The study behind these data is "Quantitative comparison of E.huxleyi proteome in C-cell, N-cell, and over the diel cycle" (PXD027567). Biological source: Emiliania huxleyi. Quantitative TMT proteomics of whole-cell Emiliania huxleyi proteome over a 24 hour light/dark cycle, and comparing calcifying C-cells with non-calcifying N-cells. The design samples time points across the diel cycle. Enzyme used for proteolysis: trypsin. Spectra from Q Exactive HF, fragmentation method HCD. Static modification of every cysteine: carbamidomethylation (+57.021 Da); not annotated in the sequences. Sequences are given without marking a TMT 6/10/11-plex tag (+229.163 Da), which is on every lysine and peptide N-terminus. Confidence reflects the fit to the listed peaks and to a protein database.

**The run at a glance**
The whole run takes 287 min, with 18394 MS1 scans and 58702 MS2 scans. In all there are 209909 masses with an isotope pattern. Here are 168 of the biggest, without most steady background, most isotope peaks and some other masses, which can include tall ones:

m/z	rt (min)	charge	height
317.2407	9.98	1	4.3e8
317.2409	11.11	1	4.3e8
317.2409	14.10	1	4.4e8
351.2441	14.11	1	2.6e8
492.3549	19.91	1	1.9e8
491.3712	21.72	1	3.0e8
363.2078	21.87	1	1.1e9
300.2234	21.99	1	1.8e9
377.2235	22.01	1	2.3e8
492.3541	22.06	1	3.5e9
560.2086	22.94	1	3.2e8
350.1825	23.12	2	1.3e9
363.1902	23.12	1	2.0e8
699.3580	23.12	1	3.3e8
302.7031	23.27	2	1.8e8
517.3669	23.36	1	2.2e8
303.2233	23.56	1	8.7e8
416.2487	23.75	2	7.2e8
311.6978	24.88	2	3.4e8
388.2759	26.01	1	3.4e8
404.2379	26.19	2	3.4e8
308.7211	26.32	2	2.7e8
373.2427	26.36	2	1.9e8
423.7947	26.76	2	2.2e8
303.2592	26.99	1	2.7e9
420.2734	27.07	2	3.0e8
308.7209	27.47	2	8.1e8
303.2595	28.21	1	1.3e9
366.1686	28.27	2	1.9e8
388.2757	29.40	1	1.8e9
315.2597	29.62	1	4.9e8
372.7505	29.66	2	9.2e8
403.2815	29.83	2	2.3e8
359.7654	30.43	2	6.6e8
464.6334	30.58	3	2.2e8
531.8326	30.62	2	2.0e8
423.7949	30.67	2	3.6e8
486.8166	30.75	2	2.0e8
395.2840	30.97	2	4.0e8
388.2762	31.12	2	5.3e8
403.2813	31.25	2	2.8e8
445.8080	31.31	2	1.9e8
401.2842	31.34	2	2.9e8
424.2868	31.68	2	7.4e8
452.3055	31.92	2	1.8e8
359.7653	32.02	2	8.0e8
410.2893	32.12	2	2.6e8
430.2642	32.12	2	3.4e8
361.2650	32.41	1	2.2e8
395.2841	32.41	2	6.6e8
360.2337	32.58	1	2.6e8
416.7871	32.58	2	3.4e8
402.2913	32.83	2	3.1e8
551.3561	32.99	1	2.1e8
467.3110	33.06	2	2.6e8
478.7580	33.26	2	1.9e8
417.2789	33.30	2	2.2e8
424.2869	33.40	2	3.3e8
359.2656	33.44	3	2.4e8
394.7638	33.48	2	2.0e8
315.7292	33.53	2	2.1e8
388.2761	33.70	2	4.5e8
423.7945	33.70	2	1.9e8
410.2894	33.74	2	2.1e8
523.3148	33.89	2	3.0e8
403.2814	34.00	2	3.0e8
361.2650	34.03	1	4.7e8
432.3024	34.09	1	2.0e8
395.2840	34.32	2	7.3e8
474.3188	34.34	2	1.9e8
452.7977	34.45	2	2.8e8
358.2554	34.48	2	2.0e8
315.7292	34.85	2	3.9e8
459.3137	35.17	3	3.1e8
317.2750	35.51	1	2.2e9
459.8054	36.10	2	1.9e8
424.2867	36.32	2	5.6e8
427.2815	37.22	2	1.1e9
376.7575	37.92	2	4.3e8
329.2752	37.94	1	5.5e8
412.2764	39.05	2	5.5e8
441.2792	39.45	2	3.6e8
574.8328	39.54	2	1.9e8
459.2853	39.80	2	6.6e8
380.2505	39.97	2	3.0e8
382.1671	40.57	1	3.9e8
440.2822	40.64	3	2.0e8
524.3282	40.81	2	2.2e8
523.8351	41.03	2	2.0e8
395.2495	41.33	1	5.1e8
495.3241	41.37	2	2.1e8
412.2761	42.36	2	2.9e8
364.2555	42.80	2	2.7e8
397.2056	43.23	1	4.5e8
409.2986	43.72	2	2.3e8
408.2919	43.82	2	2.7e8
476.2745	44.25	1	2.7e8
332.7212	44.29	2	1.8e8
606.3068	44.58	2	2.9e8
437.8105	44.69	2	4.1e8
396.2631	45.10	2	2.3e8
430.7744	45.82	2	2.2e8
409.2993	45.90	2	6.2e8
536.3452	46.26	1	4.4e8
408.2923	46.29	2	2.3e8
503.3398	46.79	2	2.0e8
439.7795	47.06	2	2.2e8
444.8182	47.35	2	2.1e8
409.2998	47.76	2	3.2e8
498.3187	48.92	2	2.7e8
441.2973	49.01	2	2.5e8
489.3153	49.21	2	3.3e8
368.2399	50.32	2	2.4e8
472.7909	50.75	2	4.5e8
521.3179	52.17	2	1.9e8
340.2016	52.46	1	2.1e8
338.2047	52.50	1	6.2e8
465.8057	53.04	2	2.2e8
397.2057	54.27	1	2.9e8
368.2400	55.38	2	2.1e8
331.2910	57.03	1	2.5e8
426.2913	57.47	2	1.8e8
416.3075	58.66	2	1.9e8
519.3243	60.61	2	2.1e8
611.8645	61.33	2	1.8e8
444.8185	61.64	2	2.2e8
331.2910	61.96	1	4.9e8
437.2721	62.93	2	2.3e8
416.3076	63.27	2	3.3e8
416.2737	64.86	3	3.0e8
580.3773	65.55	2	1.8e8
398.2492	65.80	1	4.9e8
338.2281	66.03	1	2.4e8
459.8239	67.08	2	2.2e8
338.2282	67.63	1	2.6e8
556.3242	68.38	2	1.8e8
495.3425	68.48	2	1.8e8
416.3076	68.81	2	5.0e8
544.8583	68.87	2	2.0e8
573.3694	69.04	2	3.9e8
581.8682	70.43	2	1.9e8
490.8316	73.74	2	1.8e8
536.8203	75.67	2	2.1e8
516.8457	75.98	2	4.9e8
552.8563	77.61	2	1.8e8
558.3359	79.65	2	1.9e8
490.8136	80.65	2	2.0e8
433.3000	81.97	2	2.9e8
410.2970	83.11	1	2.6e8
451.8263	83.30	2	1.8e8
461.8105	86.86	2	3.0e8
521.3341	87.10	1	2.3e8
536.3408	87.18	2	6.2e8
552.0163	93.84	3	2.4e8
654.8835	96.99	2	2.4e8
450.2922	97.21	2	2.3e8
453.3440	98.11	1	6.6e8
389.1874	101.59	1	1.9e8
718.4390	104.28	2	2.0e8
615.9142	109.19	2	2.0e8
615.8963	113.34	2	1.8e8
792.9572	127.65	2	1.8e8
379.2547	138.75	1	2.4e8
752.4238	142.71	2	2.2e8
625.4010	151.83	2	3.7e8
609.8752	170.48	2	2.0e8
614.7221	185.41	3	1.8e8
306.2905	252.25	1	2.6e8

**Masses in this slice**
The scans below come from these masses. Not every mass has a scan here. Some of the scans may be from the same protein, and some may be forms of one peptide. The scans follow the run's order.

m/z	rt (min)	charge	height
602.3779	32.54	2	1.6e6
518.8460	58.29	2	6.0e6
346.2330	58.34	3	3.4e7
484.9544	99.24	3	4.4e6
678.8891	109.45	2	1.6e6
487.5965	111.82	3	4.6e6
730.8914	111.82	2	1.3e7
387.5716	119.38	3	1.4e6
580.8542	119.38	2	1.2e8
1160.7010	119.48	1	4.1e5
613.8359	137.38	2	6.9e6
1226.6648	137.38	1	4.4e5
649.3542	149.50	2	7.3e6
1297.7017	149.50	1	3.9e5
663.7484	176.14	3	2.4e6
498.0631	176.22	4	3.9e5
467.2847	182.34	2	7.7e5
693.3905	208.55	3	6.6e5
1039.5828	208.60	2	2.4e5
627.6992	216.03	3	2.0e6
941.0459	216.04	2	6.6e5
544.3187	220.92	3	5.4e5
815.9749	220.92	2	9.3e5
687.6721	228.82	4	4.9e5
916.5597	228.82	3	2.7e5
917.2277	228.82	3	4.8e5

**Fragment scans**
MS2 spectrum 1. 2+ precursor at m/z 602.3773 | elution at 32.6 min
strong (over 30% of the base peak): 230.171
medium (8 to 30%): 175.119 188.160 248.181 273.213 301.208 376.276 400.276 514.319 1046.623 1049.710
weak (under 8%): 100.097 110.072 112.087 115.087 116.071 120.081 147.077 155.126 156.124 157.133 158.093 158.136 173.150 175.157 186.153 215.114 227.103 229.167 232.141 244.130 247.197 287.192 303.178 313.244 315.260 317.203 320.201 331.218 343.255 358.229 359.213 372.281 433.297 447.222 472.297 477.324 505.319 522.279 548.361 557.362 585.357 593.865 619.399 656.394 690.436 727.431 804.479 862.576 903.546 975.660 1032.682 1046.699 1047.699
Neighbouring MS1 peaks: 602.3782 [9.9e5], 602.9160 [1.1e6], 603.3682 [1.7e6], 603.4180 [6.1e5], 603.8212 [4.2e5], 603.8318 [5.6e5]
Fragment matches:
376.28  y1 +K
477.32  y2 +T
548.36  y3 +A
619.40  y4 +A
804.48  y6 +QG
903.55  y7 +V
301.21  b1 +A
400.28  b2 +V
585.36  b4 +QG
656.39  b5 +A
727.43  b6 +A
273.21  a1
372.28  a2
557.36  a4
593.87  precursor-NH3^2
244.13  AAT internal
230.17  whole tag
Ranking:
  AVQGAATK | very likely
Source protein: Uncharacterized protein (EMIHUDRAFT_447398, R1E2E9)

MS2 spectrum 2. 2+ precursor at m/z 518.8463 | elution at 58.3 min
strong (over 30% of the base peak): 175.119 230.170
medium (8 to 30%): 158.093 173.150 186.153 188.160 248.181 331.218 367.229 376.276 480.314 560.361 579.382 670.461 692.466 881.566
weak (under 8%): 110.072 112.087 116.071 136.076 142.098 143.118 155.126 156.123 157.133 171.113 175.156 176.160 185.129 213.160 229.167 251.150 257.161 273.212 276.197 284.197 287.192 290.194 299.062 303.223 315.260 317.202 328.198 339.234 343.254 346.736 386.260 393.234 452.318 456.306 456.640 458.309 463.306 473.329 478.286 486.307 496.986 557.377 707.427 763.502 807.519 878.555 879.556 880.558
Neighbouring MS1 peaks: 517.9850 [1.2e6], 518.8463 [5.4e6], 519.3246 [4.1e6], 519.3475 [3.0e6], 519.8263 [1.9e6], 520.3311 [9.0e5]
Fragment matches:
175.12  y1 +R
458.31  y4 +LAV
557.38  y5 +V
670.46  y6 +L
367.23  b1 +H
480.31  b2 +L
579.38  b3 +V
692.47  b4 +L
346.74  b4^2
763.50  b5 +A
158.09  y1-NH3
257.16  y2-NH3
328.20  y3-NH3
339.23  a1
452.32  a2
284.20  VLA internal
110.07  immonium H
112.09  immonium R-NH3
230.17  whole tag
Ranking:
  HLVLAVR | near certain
Source protein: Histone H2A (EMIHUDRAFT_363565, R1FF37)

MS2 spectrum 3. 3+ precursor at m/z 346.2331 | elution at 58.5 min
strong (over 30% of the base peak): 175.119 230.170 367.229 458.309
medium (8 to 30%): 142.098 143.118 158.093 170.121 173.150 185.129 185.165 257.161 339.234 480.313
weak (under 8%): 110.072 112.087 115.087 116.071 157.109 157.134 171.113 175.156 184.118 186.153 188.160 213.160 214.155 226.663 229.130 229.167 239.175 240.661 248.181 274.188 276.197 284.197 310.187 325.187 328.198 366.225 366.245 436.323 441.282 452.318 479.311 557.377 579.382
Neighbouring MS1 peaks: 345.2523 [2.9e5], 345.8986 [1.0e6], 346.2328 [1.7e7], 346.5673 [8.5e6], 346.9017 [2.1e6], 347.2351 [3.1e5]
The same neutral mass as scan 2, in a different charge state and at about the same time. Recurring here: scan 2's b1, b2, b3, y1, y4 and y5.
Fragment matches:
175.12  y1 +R
274.19  y2 +V
458.31  y4 +LA
557.38  y5 +V
367.23  b1 +H
184.12  b1^2
480.31  b2 +L
240.66  b2^2
579.38  b3 +V
157.11  y1-H2O
158.09  y1-NH3
257.16  y2-NH3
328.20  y3-NH3
441.28  y4-NH3
339.23  a1
452.32  a2
143.12  AV-CO internal
157.13  LA-CO internal
171.11  AV internal
185.13  LA internal
185.17  LV-CO internal
213.16  LV internal
284.20  VLA internal
110.07  immonium H
112.09  immonium R-NH3
230.17  whole tag
Ranking:
  HLVLAVR | very likely
Source protein: Histone H2A (EMIHUDRAFT_363565, R1FF37)

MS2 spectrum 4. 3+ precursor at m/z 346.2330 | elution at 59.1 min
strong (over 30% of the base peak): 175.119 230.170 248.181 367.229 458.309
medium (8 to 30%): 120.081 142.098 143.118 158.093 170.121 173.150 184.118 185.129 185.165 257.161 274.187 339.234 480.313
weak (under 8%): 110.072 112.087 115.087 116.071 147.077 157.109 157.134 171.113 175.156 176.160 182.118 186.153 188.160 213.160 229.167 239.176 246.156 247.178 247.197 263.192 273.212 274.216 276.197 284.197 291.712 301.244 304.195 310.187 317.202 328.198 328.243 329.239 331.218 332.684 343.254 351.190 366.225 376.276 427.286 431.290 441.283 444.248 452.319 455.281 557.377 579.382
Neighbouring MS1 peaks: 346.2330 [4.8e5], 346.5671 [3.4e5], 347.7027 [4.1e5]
The same precursor as scan 3. Shared peaks include that scan's b1, b1^2, b2, b3, y1, y2, y4 and y5.
Fragment matches:
175.12  y1 +R
274.19  y2 +V
458.31  y4 +LA
557.38  y5 +V
367.23  b1 +H
184.12  b1^2
480.31  b2 +L
579.38  b3 +V
157.11  y1-H2O
158.09  y1-NH3
257.16  y2-NH3
328.20  y3-NH3
441.28  y4-NH3
339.23  a1
452.32  a2
143.12  AV-CO internal
157.13  LA-CO internal
171.11  AV internal
185.13  LA internal
185.17  LV-CO internal
213.16  LV internal
284.20  VLA internal
110.07  immonium H
112.09  immonium R-NH3
230.17  whole tag
Ranking:
  HLVLAVR | very likely
Source protein: Histone H2A (EMIHUDRAFT_363565, R1FF37)

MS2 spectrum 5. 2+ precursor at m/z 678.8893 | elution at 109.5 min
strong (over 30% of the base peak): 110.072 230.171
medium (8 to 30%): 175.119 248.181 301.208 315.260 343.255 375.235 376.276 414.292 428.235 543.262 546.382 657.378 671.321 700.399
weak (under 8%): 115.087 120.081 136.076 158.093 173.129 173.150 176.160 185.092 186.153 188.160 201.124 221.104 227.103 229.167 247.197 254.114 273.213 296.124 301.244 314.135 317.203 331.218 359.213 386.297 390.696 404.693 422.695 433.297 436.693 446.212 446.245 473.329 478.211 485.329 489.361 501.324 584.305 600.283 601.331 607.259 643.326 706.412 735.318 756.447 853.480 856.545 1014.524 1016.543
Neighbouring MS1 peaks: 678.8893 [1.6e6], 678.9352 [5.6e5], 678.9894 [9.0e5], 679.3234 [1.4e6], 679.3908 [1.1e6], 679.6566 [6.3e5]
Fragment matches:
175.12  y1 +R
375.24  y3 +SL
601.33  y5 +PE
700.40  y6 +V
1014.52  y10
343.26  b1 +I
414.29  b2 +A
485.33  b3 +A
657.38  b5 +GD
756.45  b6 +V
158.09  y1-NH3
584.31  y5-NH3
315.26  a1
386.30  a2
296.12  PES-H2O internal
314.14  PES internal
230.17  whole tag
Ranking:
  IAAGDVPESLR | near certain
Source protein: Clp R domain-containing protein (EMIHUDRAFT_418536, R1F0R9)

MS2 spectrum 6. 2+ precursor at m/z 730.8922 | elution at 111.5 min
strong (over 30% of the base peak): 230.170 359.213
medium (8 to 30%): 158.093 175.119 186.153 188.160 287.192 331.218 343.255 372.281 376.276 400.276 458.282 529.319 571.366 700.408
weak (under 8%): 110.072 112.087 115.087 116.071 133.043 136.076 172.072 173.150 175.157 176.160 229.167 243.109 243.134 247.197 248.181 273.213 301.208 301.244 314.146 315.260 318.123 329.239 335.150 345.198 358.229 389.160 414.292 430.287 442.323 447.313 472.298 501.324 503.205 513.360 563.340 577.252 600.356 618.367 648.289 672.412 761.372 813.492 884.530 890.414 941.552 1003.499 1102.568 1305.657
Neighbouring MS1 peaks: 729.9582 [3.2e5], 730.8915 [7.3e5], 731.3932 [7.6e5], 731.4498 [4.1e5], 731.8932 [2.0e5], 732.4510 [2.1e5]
Fragment matches:
175.12  y1 +R
335.15  y2 +C
577.25  y5 +GNA
648.29  y6 +A
761.37  y7 +L
890.41  y8 +E
1003.50  y9 +L
1102.57  y10 +V
359.21  b1 +E
458.28  b2 +V
571.37  b3 +L
700.41  b4 +E
813.49  b5 +L
884.53  b6 +A
941.55  b7 +G
158.09  y1-NH3
318.12  y2-NH3
389.16  y3-NH3
503.21  y4-NH3
331.22  a1
430.29  a2
672.41  a4
243.11  AGN internal
314.15  AGNA internal
112.09  immonium R-NH3
133.04  immonium C(cam)
230.17  whole tag
Ranking:
  EVLELAGNACR | near certain
Source protein: Histone H2A (EMIHUDRAFT_363565, R1FF37)

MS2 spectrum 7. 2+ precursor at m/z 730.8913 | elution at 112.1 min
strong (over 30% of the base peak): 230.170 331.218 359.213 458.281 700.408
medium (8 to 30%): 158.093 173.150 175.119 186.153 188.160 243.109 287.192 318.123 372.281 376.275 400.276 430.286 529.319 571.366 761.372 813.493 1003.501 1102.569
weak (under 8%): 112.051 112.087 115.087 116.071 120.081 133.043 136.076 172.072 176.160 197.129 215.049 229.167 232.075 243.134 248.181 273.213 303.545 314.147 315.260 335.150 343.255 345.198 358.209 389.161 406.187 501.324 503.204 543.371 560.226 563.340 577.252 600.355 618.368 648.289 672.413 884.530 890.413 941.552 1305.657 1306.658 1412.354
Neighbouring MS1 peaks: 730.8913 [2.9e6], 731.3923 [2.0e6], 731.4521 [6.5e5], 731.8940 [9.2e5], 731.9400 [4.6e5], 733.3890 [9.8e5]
The same precursor as scan 6. Recurring here: that scan's y1, y2, y5, y6, y7, y8, y9 and y10.
Fragment matches:
175.12  y1 +R
335.15  y2 +C
406.19  y3 +A
577.25  y5 +GN
648.29  y6 +A
761.37  y7 +L
890.41  y8 +E
1003.50  y9 +L
1102.57  y10 +V
359.21  b1 +E
458.28  b2 +V
571.37  b3 +L
700.41  b4 +E
813.49  b5 +L
884.53  b6 +A
941.55  b7 +G
158.09  y1-NH3
318.12  y2-NH3
389.16  y3-NH3
503.20  y4-NH3
560.23  y5-NH3
331.22  a1
430.29  a2
543.37  a3
672.41  a4
172.07  GN internal
232.08  AC internal
243.11  AGN internal
243.13  LE internal
314.15  AGNA internal
112.09  immonium R-NH3
133.04  immonium C(cam)
230.17  whole tag
Ranking:
  EVLELAGNACR | near certain
Source protein: Histone H2A (EMIHUDRAFT_363565, R1FF37)

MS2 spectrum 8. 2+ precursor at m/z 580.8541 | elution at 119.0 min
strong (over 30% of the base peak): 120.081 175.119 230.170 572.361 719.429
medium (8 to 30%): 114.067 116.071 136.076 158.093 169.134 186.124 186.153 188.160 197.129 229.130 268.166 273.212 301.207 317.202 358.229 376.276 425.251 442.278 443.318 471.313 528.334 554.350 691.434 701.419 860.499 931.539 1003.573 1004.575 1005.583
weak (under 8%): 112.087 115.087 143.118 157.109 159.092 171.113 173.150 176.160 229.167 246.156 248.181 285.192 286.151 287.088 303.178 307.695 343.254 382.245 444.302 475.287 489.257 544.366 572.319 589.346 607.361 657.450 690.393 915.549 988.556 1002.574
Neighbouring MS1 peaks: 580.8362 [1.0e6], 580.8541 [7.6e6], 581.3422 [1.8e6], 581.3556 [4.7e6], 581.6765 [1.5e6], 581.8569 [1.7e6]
Fragment matches:
175.12  y1 +R
246.16  y2 +A
442.28  y4 +PV
589.35  y5 +F
690.39  y6 +T
860.50  y8 +GL
301.21  b1 +A
358.23  b2 +G
471.31  b3 +L
572.36  b4 +T
719.43  b5 +F
915.55  b7 +PV
157.11  y1-H2O
158.09  y1-NH3
229.13  y2-NH3
425.25  y4-NH3
572.32  y5-NH3
554.35  b4-H2O
701.42  b5-H2O
273.21  a1
443.32  a3
544.37  a4
691.43  a5
143.12  GL-CO internal
169.13  PV-CO internal
171.11  GL internal
197.13  PV internal
268.17  PVA internal
112.09  immonium R-NH3
120.08  immonium F
230.17  whole tag
Ranking:
  AGLTFPVAR | near certain
Source protein: Histone H2A (EMIHUDRAFT_363565, R1FF37)

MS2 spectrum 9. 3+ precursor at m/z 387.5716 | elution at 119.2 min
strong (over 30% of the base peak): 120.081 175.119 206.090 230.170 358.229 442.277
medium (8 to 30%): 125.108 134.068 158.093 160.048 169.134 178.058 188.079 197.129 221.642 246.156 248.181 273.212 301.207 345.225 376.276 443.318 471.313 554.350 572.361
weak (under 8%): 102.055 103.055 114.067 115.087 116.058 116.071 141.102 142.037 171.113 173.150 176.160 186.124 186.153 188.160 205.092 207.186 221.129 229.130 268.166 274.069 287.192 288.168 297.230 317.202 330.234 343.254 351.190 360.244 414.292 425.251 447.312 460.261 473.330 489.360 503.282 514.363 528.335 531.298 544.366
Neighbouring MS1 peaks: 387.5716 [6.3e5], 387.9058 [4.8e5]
The same neutral mass as scan 8, in a different charge state and at about the same time. Shared peaks include scan 8's b1, b2, b3, b4, y1, y2 and y4.
Fragment matches:
175.12  y1 +R
246.16  y2 +A
345.23  y3 +V
442.28  y4 +P
221.64  y4^2
301.21  b1 +A
358.23  b2 +G
471.31  b3 +L
572.36  b4 +T
158.09  y1-NH3
229.13  y2-NH3
425.25  y4-NH3
554.35  b4-H2O
273.21  a1
330.23  a2
443.32  a3
544.37  a4
169.13  PV-CO internal
171.11  GL internal
197.13  PV internal
268.17  PVA internal
120.08  immonium F
230.17  whole tag
Ranking:
  AGLTFPVAR | near certain
Source protein: Histone H2A (EMIHUDRAFT_363565, R1FF37)

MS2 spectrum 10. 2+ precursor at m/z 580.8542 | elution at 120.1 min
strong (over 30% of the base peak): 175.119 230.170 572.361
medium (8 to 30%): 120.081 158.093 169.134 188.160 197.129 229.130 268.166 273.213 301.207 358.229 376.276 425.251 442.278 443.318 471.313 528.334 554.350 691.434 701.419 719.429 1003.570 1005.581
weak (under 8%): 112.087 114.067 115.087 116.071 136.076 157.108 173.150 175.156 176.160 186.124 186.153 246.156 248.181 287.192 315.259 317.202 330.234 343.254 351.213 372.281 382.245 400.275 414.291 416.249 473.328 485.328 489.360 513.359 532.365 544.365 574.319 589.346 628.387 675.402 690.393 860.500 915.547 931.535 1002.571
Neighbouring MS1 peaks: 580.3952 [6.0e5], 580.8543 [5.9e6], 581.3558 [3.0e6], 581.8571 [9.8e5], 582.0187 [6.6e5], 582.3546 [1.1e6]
Same precursor as scan 8. Recurring here: scan 8's b5, b7, y1, y2, y4, y5, y6 and y8.
Fragment matches:
175.12  y1 +R
246.16  y2 +A
442.28  y4 +PV
589.35  y5 +F
690.39  y6 +T
860.50  y8 +GL
301.21  b1 +A
358.23  b2 +G
471.31  b3 +L
572.36  b4 +T
719.43  b5 +F
915.55  b7 +PV
157.11  y1-H2O
158.09  y1-NH3
229.13  y2-NH3
425.25  y4-NH3
554.35  b4-H2O
701.42  b5-H2O
273.21  a1
330.23  a2
443.32  a3
544.37  a4
691.43  a5
169.13  PV-CO internal
197.13  PV internal
268.17  PVA internal
112.09  immonium R-NH3
120.08  immonium F
230.17  whole tag
Ranking:
  AGLTFPVAR | near certain
Source protein: Histone H2A (EMIHUDRAFT_363565, R1FF37)

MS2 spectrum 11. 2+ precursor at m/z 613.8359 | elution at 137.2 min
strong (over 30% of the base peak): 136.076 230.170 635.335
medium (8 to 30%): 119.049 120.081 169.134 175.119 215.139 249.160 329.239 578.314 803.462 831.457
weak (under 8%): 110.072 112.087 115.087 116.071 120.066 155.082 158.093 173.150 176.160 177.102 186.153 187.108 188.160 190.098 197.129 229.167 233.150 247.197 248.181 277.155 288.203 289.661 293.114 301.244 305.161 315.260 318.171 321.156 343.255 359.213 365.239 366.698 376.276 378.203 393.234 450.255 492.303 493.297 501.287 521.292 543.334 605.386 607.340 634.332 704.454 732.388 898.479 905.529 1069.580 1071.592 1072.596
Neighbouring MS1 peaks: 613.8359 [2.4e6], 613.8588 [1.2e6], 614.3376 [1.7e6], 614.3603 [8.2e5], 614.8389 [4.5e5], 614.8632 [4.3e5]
Fragment matches:
120.07  y1 +T
233.15  y2 +L
393.23  b1 +Y
450.26  b2 +G
521.29  b3 +A
578.31  b4 +G
635.34  b5 +G
732.39  b6 +P
831.46  b7 +V
215.14  y2-H2O
378.20  y3-H2O
365.24  a1
493.30  a3
607.34  a5
803.46  a7
155.08  GP internal
169.13  PV-CO internal
197.13  PV internal
249.16  YL-CO internal
277.16  YL internal
136.08  immonium Y
230.17  whole tag
Ranking:
  YGAGGPVYLT | near certain
Source protein: Histone H2A (EMIHUDRAFT_363565, R1FF37)

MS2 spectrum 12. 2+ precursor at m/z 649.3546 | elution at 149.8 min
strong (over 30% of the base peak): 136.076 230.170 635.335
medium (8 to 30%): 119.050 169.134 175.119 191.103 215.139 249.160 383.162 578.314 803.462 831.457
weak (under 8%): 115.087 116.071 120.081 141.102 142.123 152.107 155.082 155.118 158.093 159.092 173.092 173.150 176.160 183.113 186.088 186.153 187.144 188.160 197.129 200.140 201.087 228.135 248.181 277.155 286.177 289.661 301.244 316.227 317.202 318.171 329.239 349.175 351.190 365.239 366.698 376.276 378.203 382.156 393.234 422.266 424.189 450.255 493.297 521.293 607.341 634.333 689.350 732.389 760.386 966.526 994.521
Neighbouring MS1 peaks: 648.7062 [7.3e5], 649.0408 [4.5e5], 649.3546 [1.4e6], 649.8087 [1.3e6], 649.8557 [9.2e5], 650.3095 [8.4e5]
Compared with scan 11, this peptide measures about 71.04 Da heavier. The peaks in common include scan 11's b1, b2, b3, b4, b5, b6 and b7. Shifted by that mass: that scan's y1 to 191.10 (y2 here).
Fragment matches:
191.10  y2 +TA
393.23  b1 +Y
450.26  b2 +G
521.29  b3 +A
578.31  b4 +G
635.34  b5 +G
732.39  b6 +P
831.46  b7 +V
994.52  b8 +Y
173.09  y2-H2O
286.18  y3-H2O
365.24  a1
493.30  a3
607.34  a5
803.46  a7
966.53  a8
155.08  GP internal
169.13  PV-CO internal
186.09  GAG internal
187.14  LT-CO internal
197.13  PV internal
215.14  LT internal
249.16  YL-CO internal
277.16  YL internal
378.20  YLT internal
136.08  immonium Y
230.17  whole tag
Ranking:
  YGAGGPVYLTA | near certain
Source protein: Histone H2A (EMIHUDRAFT_363565, R1FF37)

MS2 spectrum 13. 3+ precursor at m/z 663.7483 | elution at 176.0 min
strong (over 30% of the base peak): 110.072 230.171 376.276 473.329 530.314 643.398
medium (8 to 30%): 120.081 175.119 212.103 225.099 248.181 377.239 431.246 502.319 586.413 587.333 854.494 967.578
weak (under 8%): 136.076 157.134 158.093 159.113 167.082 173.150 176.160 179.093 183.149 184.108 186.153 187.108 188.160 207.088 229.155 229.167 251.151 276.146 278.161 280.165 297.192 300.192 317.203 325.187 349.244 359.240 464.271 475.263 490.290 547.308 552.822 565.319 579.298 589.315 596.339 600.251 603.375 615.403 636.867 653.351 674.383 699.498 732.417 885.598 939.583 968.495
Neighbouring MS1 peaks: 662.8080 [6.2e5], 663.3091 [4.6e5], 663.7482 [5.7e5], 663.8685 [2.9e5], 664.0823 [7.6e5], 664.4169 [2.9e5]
Fragment matches:
376.28  y1 +K
473.33  y2 +P
586.41  y3 +L
699.50  y4 +L
885.60  y6 +SV
317.20  b1 +S
431.25  b3 +GG
530.31  b4 +V
643.40  b5 +L
854.49  b7 +PN
967.58  b8 +I
552.82  b9^2 +H
596.34  b10^2 +S
587.33  b10-H2O^2
636.87  b11-H2O^2
502.32  a4
615.40  a5
939.58  a8
159.11  SV-CO internal
184.11  PN-CO internal
187.11  SV internal
207.09  HS-H2O internal
212.10  PN internal
225.10  HS internal
251.15  IH internal
300.19  SVL internal
325.19  LPN internal
110.07  immonium H
230.17  whole tag
Ranking:
  SGGVLPNIHSVLLPK | near certain
Source protein: Histone H2A (EMIHUDRAFT_363565, R1FF37)

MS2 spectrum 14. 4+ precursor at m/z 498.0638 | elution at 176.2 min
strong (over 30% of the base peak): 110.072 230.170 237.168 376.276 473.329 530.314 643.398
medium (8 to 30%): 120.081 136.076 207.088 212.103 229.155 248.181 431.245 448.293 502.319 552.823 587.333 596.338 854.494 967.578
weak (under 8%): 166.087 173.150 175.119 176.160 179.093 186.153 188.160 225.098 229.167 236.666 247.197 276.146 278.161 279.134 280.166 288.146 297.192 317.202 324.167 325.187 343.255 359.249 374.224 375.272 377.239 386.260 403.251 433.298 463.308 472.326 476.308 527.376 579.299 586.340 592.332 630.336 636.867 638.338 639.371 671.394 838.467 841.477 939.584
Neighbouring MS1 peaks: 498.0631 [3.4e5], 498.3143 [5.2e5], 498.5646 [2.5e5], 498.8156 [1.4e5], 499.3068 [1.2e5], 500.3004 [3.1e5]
The same neutral mass as scan 13, at another charge and at about the same time. Shared peaks include that scan's b4, b5, b7, b8, b9^2, b10^2, y1 and y2.
Fragment matches:
376.28  y1 +K
473.33  y2 +P
237.17  y2^2
317.20  b1 +S
374.22  b2 +G
431.25  b3 +G
530.31  b4 +V
643.40  b5 +L
854.49  b7 +PN
967.58  b8 +I
552.82  b9^2 +H
596.34  b10^2 +S
359.25  y1-NH3
587.33  b10-H2O^2
636.87  b11-H2O^2
403.25  a3
502.32  a4
939.58  a8
207.09  HS-H2O internal
212.10  PN internal
225.10  HS internal
324.17  HSV internal
325.19  LPN internal
110.07  immonium H
230.17  whole tag
Ranking:
  SGGVLPNIHSVLLPK | near certain
Source protein: Histone H2A (EMIHUDRAFT_363565, R1FF37)

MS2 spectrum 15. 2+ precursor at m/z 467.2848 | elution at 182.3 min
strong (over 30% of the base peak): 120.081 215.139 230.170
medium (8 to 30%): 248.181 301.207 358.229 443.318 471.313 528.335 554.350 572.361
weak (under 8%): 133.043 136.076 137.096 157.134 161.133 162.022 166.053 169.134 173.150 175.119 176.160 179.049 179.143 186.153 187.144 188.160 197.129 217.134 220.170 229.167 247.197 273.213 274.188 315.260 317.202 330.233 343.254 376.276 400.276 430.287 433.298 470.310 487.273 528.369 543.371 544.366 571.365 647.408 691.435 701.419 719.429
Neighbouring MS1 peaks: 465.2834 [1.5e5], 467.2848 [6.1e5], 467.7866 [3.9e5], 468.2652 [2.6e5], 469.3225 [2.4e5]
Compared with scan 9, the neutral mass is about 227.14 Da lighter. The peaks in common include that scan's b1, b2, b3 and b4. Moved by the same mass: that scan's y4 to 215.14 (y2 here).
Fragment matches:
215.14  y2 +PV
301.21  b1 +A
358.23  b2 +G
471.31  b3 +L
572.36  b4 +T
719.43  b5 +F
197.13  y2-H2O
554.35  b4-H2O
701.42  b5-H2O
273.21  a1
330.23  a2
443.32  a3
544.37  a4
691.44  a5
120.08  immonium F
230.17  whole tag
Ranking:
  AGLTFPV | very likely
Source protein: Histone H2A (EMIHUDRAFT_363565, R1FF37)

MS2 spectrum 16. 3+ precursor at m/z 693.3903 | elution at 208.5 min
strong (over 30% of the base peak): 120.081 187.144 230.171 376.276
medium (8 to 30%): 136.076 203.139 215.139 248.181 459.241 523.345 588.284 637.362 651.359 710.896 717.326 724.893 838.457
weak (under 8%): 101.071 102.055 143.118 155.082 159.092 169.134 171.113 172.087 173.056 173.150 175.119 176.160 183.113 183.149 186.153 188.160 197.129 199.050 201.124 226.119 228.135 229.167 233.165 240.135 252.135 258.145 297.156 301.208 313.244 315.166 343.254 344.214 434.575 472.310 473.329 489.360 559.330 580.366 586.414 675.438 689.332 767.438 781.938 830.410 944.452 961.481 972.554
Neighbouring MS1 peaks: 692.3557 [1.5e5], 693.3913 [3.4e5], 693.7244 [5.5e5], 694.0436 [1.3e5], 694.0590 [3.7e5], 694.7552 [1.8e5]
Fragment matches:
203.14  y2 +IA
344.21  b1 +N
459.24  b2 +D
588.28  b3 +E
717.33  b4 +E
830.41  b5 +L
944.45  b6 +N
651.36  b7^2 +K
724.89  b8^2 +F
838.46  b11^2 +LGG
689.33  a4
228.14  LGG internal
240.14  GVT-H2O internal
258.15  GVT internal
315.17  GGVT internal
675.44  KFLG internal
102.06  immonium E
120.08  immonium F
230.17  whole tag
Ranking:
  NDEELNKFLGGVTIA | near certain
Source protein: Histone H2A (EMIHUDRAFT_363565, R1FF37)

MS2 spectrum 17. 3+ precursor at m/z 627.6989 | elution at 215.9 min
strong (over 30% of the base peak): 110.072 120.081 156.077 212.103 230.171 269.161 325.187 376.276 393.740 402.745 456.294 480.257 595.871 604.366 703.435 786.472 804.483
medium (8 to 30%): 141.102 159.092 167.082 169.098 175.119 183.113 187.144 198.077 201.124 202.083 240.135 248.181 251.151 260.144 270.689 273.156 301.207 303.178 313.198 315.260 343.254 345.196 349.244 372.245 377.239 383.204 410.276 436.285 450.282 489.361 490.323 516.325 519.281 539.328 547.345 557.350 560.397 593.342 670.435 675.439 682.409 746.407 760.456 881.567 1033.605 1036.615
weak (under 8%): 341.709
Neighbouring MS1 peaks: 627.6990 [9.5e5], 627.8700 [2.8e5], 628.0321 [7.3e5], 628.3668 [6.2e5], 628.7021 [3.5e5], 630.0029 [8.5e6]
Fragment matches:
156.08  y1 +H
269.16  y2 +I
383.20  y3 +N
480.26  y4 +P
593.34  y5 +L
377.24  b1 +F
490.32  b2 +L
547.35  b3 +G
604.37  b4 +G
703.44  b5 +V
804.48  b6 +T
251.15  y2-H2O
786.47  b6-H2O
349.24  a1
675.44  a5
202.08  SGG internal
325.19  LPN internal
110.07  immonium H
120.08  immonium F
230.17  whole tag
Ranking:
  FLGGVTIASGGVLPNIH | near certain
Source protein: Histone H2A (EMIHUDRAFT_363565, R1FF37)

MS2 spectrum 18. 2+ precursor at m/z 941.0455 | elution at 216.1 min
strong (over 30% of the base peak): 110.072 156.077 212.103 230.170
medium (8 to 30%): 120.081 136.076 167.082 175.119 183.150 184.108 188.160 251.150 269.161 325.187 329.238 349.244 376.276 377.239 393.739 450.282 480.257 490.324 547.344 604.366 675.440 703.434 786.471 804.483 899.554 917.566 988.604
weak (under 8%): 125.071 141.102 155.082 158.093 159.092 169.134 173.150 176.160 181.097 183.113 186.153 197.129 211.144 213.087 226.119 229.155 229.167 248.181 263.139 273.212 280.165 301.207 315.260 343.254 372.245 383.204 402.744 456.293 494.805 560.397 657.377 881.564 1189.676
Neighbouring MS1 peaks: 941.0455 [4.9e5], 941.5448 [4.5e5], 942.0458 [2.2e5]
The same neutral mass as scan 17, in a different charge state and at about the same time. Recurring here: that scan's b3, b4, b5, b6, y1, y2, y3 and y4.
Fragment matches:
156.08  y1 +H
269.16  y2 +I
383.20  y3 +N
480.26  y4 +P
377.24  b1 +F
490.32  b2 +L
547.34  b3 +G
604.37  b4 +G
703.43  b5 +V
804.48  b6 +T
917.57  b7 +I
988.60  b8 +A
1189.68  b11 +SGG
251.15  y2-H2O
786.47  b6-H2O
899.55  b7-H2O
349.24  a1
675.44  a5
183.15  LP-CO internal
184.11  PN-CO internal
211.14  LP internal
212.10  PN internal
325.19  LPN internal
110.07  immonium H
120.08  immonium F
230.17  whole tag
Ranking:
  FLGGVTIASGGVLPNIH | near certain
Source protein: Histone H2A (EMIHUDRAFT_363565, R1FF37)

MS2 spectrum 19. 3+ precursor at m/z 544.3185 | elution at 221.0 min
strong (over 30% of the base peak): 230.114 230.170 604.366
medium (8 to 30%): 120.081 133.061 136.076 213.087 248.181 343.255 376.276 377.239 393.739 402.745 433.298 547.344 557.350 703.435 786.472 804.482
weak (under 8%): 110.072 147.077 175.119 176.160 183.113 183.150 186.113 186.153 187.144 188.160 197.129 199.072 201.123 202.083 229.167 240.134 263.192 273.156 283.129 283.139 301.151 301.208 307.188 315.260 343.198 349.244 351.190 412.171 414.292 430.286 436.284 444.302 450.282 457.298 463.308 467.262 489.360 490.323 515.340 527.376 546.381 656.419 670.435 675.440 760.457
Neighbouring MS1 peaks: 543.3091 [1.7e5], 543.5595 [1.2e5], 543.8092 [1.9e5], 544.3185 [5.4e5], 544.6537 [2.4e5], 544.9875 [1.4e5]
Compared with scan 17, this peptide measures about 250.14 Da lighter. The peaks in common include that scan's b1, b2, b3, b4, b5 and b6. Moved by the same mass: that scan's y3 to 133.06 (y1 here), y4 to 230.11 (y2 here), y5 to 343.20 (y3 here).
Fragment matches:
133.06  y1 +N
230.11  y2 +P
343.20  y3 +L
377.24  b1 +F
490.32  b2 +L
547.34  b3 +G
604.37  b4 +G
703.44  b5 +V
804.48  b6 +T
213.09  y2-NH3
786.47  b6-H2O
349.24  a1
675.44  a5
183.11  VT-H2O internal
201.12  VT internal
202.08  SGG internal
301.15  SGGV internal
120.08  immonium F
230.17  whole tag
Ranking:
  FLGGVTIASGGVLPN | near certain
Source protein: Histone H2A (EMIHUDRAFT_363565, R1FF37)

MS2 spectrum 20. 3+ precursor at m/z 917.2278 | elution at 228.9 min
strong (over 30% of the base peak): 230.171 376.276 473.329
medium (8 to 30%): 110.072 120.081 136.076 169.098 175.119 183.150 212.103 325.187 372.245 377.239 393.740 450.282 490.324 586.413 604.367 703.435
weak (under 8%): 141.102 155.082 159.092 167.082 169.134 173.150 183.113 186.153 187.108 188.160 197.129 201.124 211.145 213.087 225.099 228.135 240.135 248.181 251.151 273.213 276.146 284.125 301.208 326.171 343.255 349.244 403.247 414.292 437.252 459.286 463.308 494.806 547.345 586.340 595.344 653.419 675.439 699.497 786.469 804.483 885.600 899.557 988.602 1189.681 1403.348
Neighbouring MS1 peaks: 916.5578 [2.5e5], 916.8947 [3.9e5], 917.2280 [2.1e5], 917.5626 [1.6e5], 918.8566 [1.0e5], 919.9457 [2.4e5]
Fragment matches:
376.28  y1 +K
473.33  y2 +P
586.41  y3 +L
699.50  y4 +L
885.60  y6 +SV
377.24  b1 +F
490.32  b2 +L
547.35  b3 +G
604.37  b4 +G
703.44  b5 +V
804.48  b6 +T
988.60  b8 +IA
1189.68  b11 +SGG
786.47  b6-H2O
899.56  b7-H2O
349.24  a1
675.44  a5
169.10  SV-H2O internal
183.11  VT-H2O internal
183.15  LP-CO internal
187.11  SV internal
201.12  VT internal
211.15  LP internal
212.10  PN internal
225.10  HS internal
228.14  NI internal
251.15  IH internal
325.19  LPN internal
437.25  IHSV internal
110.07  immonium H
120.08  immonium F
230.17  whole tag
Ranking:
  FLGGVTIASGGVLPNIHSVLLPK selected as M+2 | near certain
Source protein: Histone H2A (EMIHUDRAFT_363565, R1FF37)

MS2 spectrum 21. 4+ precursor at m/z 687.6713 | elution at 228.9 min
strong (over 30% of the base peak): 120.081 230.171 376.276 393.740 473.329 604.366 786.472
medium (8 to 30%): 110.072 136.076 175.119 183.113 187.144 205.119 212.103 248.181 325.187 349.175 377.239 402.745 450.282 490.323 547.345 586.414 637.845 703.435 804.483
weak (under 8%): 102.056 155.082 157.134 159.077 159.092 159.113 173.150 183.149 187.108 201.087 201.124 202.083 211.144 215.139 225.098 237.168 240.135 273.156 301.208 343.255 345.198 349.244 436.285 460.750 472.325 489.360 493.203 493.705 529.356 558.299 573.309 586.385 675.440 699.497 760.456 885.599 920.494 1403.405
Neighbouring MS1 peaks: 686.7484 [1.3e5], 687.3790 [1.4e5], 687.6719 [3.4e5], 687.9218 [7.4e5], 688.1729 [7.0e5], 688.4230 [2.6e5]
Compared with scan 14, the neutral mass is about 758.43 Da heavier. Shared peaks include scan 14's y1, y2 and y2^2.
Fragment matches:
376.28  y1 +K
473.33  y2 +P
237.17  y2^2
586.41  y3 +L
699.50  y4 +L
885.60  y6 +SV
377.24  b1 +F
490.32  b2 +L
547.35  b3 +G
604.37  b4 +G
703.44  b5 +V
804.48  b6 +T
786.47  b6-H2O
349.24  a1
675.44  a5
159.08  AS internal
159.11  SV-CO internal
183.11  VT-H2O internal
183.15  LP-CO internal
187.11  SV internal
187.14  TI-CO internal
201.12  VT internal
202.08  SGG internal
211.14  LP internal
212.10  PN internal
215.14  TI internal
225.10  HS internal
325.19  LPN internal
110.07  immonium H
120.08  immonium F
230.17  whole tag
Ranking:
  FLGGVTIASGGVLPNIHSVLLPK | near certain
Source protein: Histone H2A (EMIHUDRAFT_363565, R1FF37)

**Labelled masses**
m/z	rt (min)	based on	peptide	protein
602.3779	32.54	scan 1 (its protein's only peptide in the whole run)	AVQGAATK	Uncharacterized protein (R1E2E9) (rests on one peptide)
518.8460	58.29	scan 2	HLVLAVR	Histone H2A (R1FF37)
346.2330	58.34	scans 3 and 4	HLVLAVR	Histone H2A (R1FF37)
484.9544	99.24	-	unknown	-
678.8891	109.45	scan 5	IAAGDVPESLR	Clp R domain-containing protein (R1F0R9)
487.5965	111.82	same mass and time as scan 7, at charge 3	EVLELAGNACR	Histone H2A (R1FF37)
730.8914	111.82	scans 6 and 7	EVLELAGNACR	Histone H2A (R1FF37)
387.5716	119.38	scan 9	AGLTFPVAR	Histone H2A (R1FF37)
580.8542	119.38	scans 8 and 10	AGLTFPVAR	Histone H2A (R1FF37)
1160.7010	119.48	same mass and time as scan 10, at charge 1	AGLTFPVAR	Histone H2A (R1FF37)
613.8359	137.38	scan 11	YGAGGPVYLT	Histone H2A (R1FF37)
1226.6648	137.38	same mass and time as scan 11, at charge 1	YGAGGPVYLT	Histone H2A (R1FF37)
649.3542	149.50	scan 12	YGAGGPVYLTA	Histone H2A (R1FF37)
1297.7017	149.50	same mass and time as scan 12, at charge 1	YGAGGPVYLTA	Histone H2A (R1FF37)
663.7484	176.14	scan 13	SGGVLPNIHSVLLPK	Histone H2A (R1FF37)
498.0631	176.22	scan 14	SGGVLPNIHSVLLPK	Histone H2A (R1FF37)
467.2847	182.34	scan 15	AGLTFPV	Histone H2A (R1FF37)
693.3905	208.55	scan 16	NDEELNKFLGGVTIA	Histone H2A (R1FF37)
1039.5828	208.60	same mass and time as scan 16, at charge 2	NDEELNKFLGGVTIA	Histone H2A (R1FF37)
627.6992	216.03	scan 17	FLGGVTIASGGVLPNIH	Histone H2A (R1FF37)
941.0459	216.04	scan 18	FLGGVTIASGGVLPNIH	Histone H2A (R1FF37)
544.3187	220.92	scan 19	FLGGVTIASGGVLPN	Histone H2A (R1FF37)
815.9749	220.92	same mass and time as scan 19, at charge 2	FLGGVTIASGGVLPN	Histone H2A (R1FF37)
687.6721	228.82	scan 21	FLGGVTIASGGVLPNIHSVLLPK	Histone H2A (R1FF37)
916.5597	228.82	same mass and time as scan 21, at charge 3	FLGGVTIASGGVLPNIHSVLLPK	Histone H2A (R1FF37)
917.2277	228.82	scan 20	FLGGVTIASGGVLPNIHSVLLPK selected as M+2	Histone H2A (R1FF37)

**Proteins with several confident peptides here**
- Scans 2, 3, 4, 6, 7, 8, 9, 10, 11, 12, 13, 14, 15, 16, 17, 18, 19, 20 and 21: 11 peptides of Histone H2A (EMIHUDRAFT_363565, R1FF37). These scans cover residues 21-29, 43-53, 61-71 and 82-118 of its 131 residues.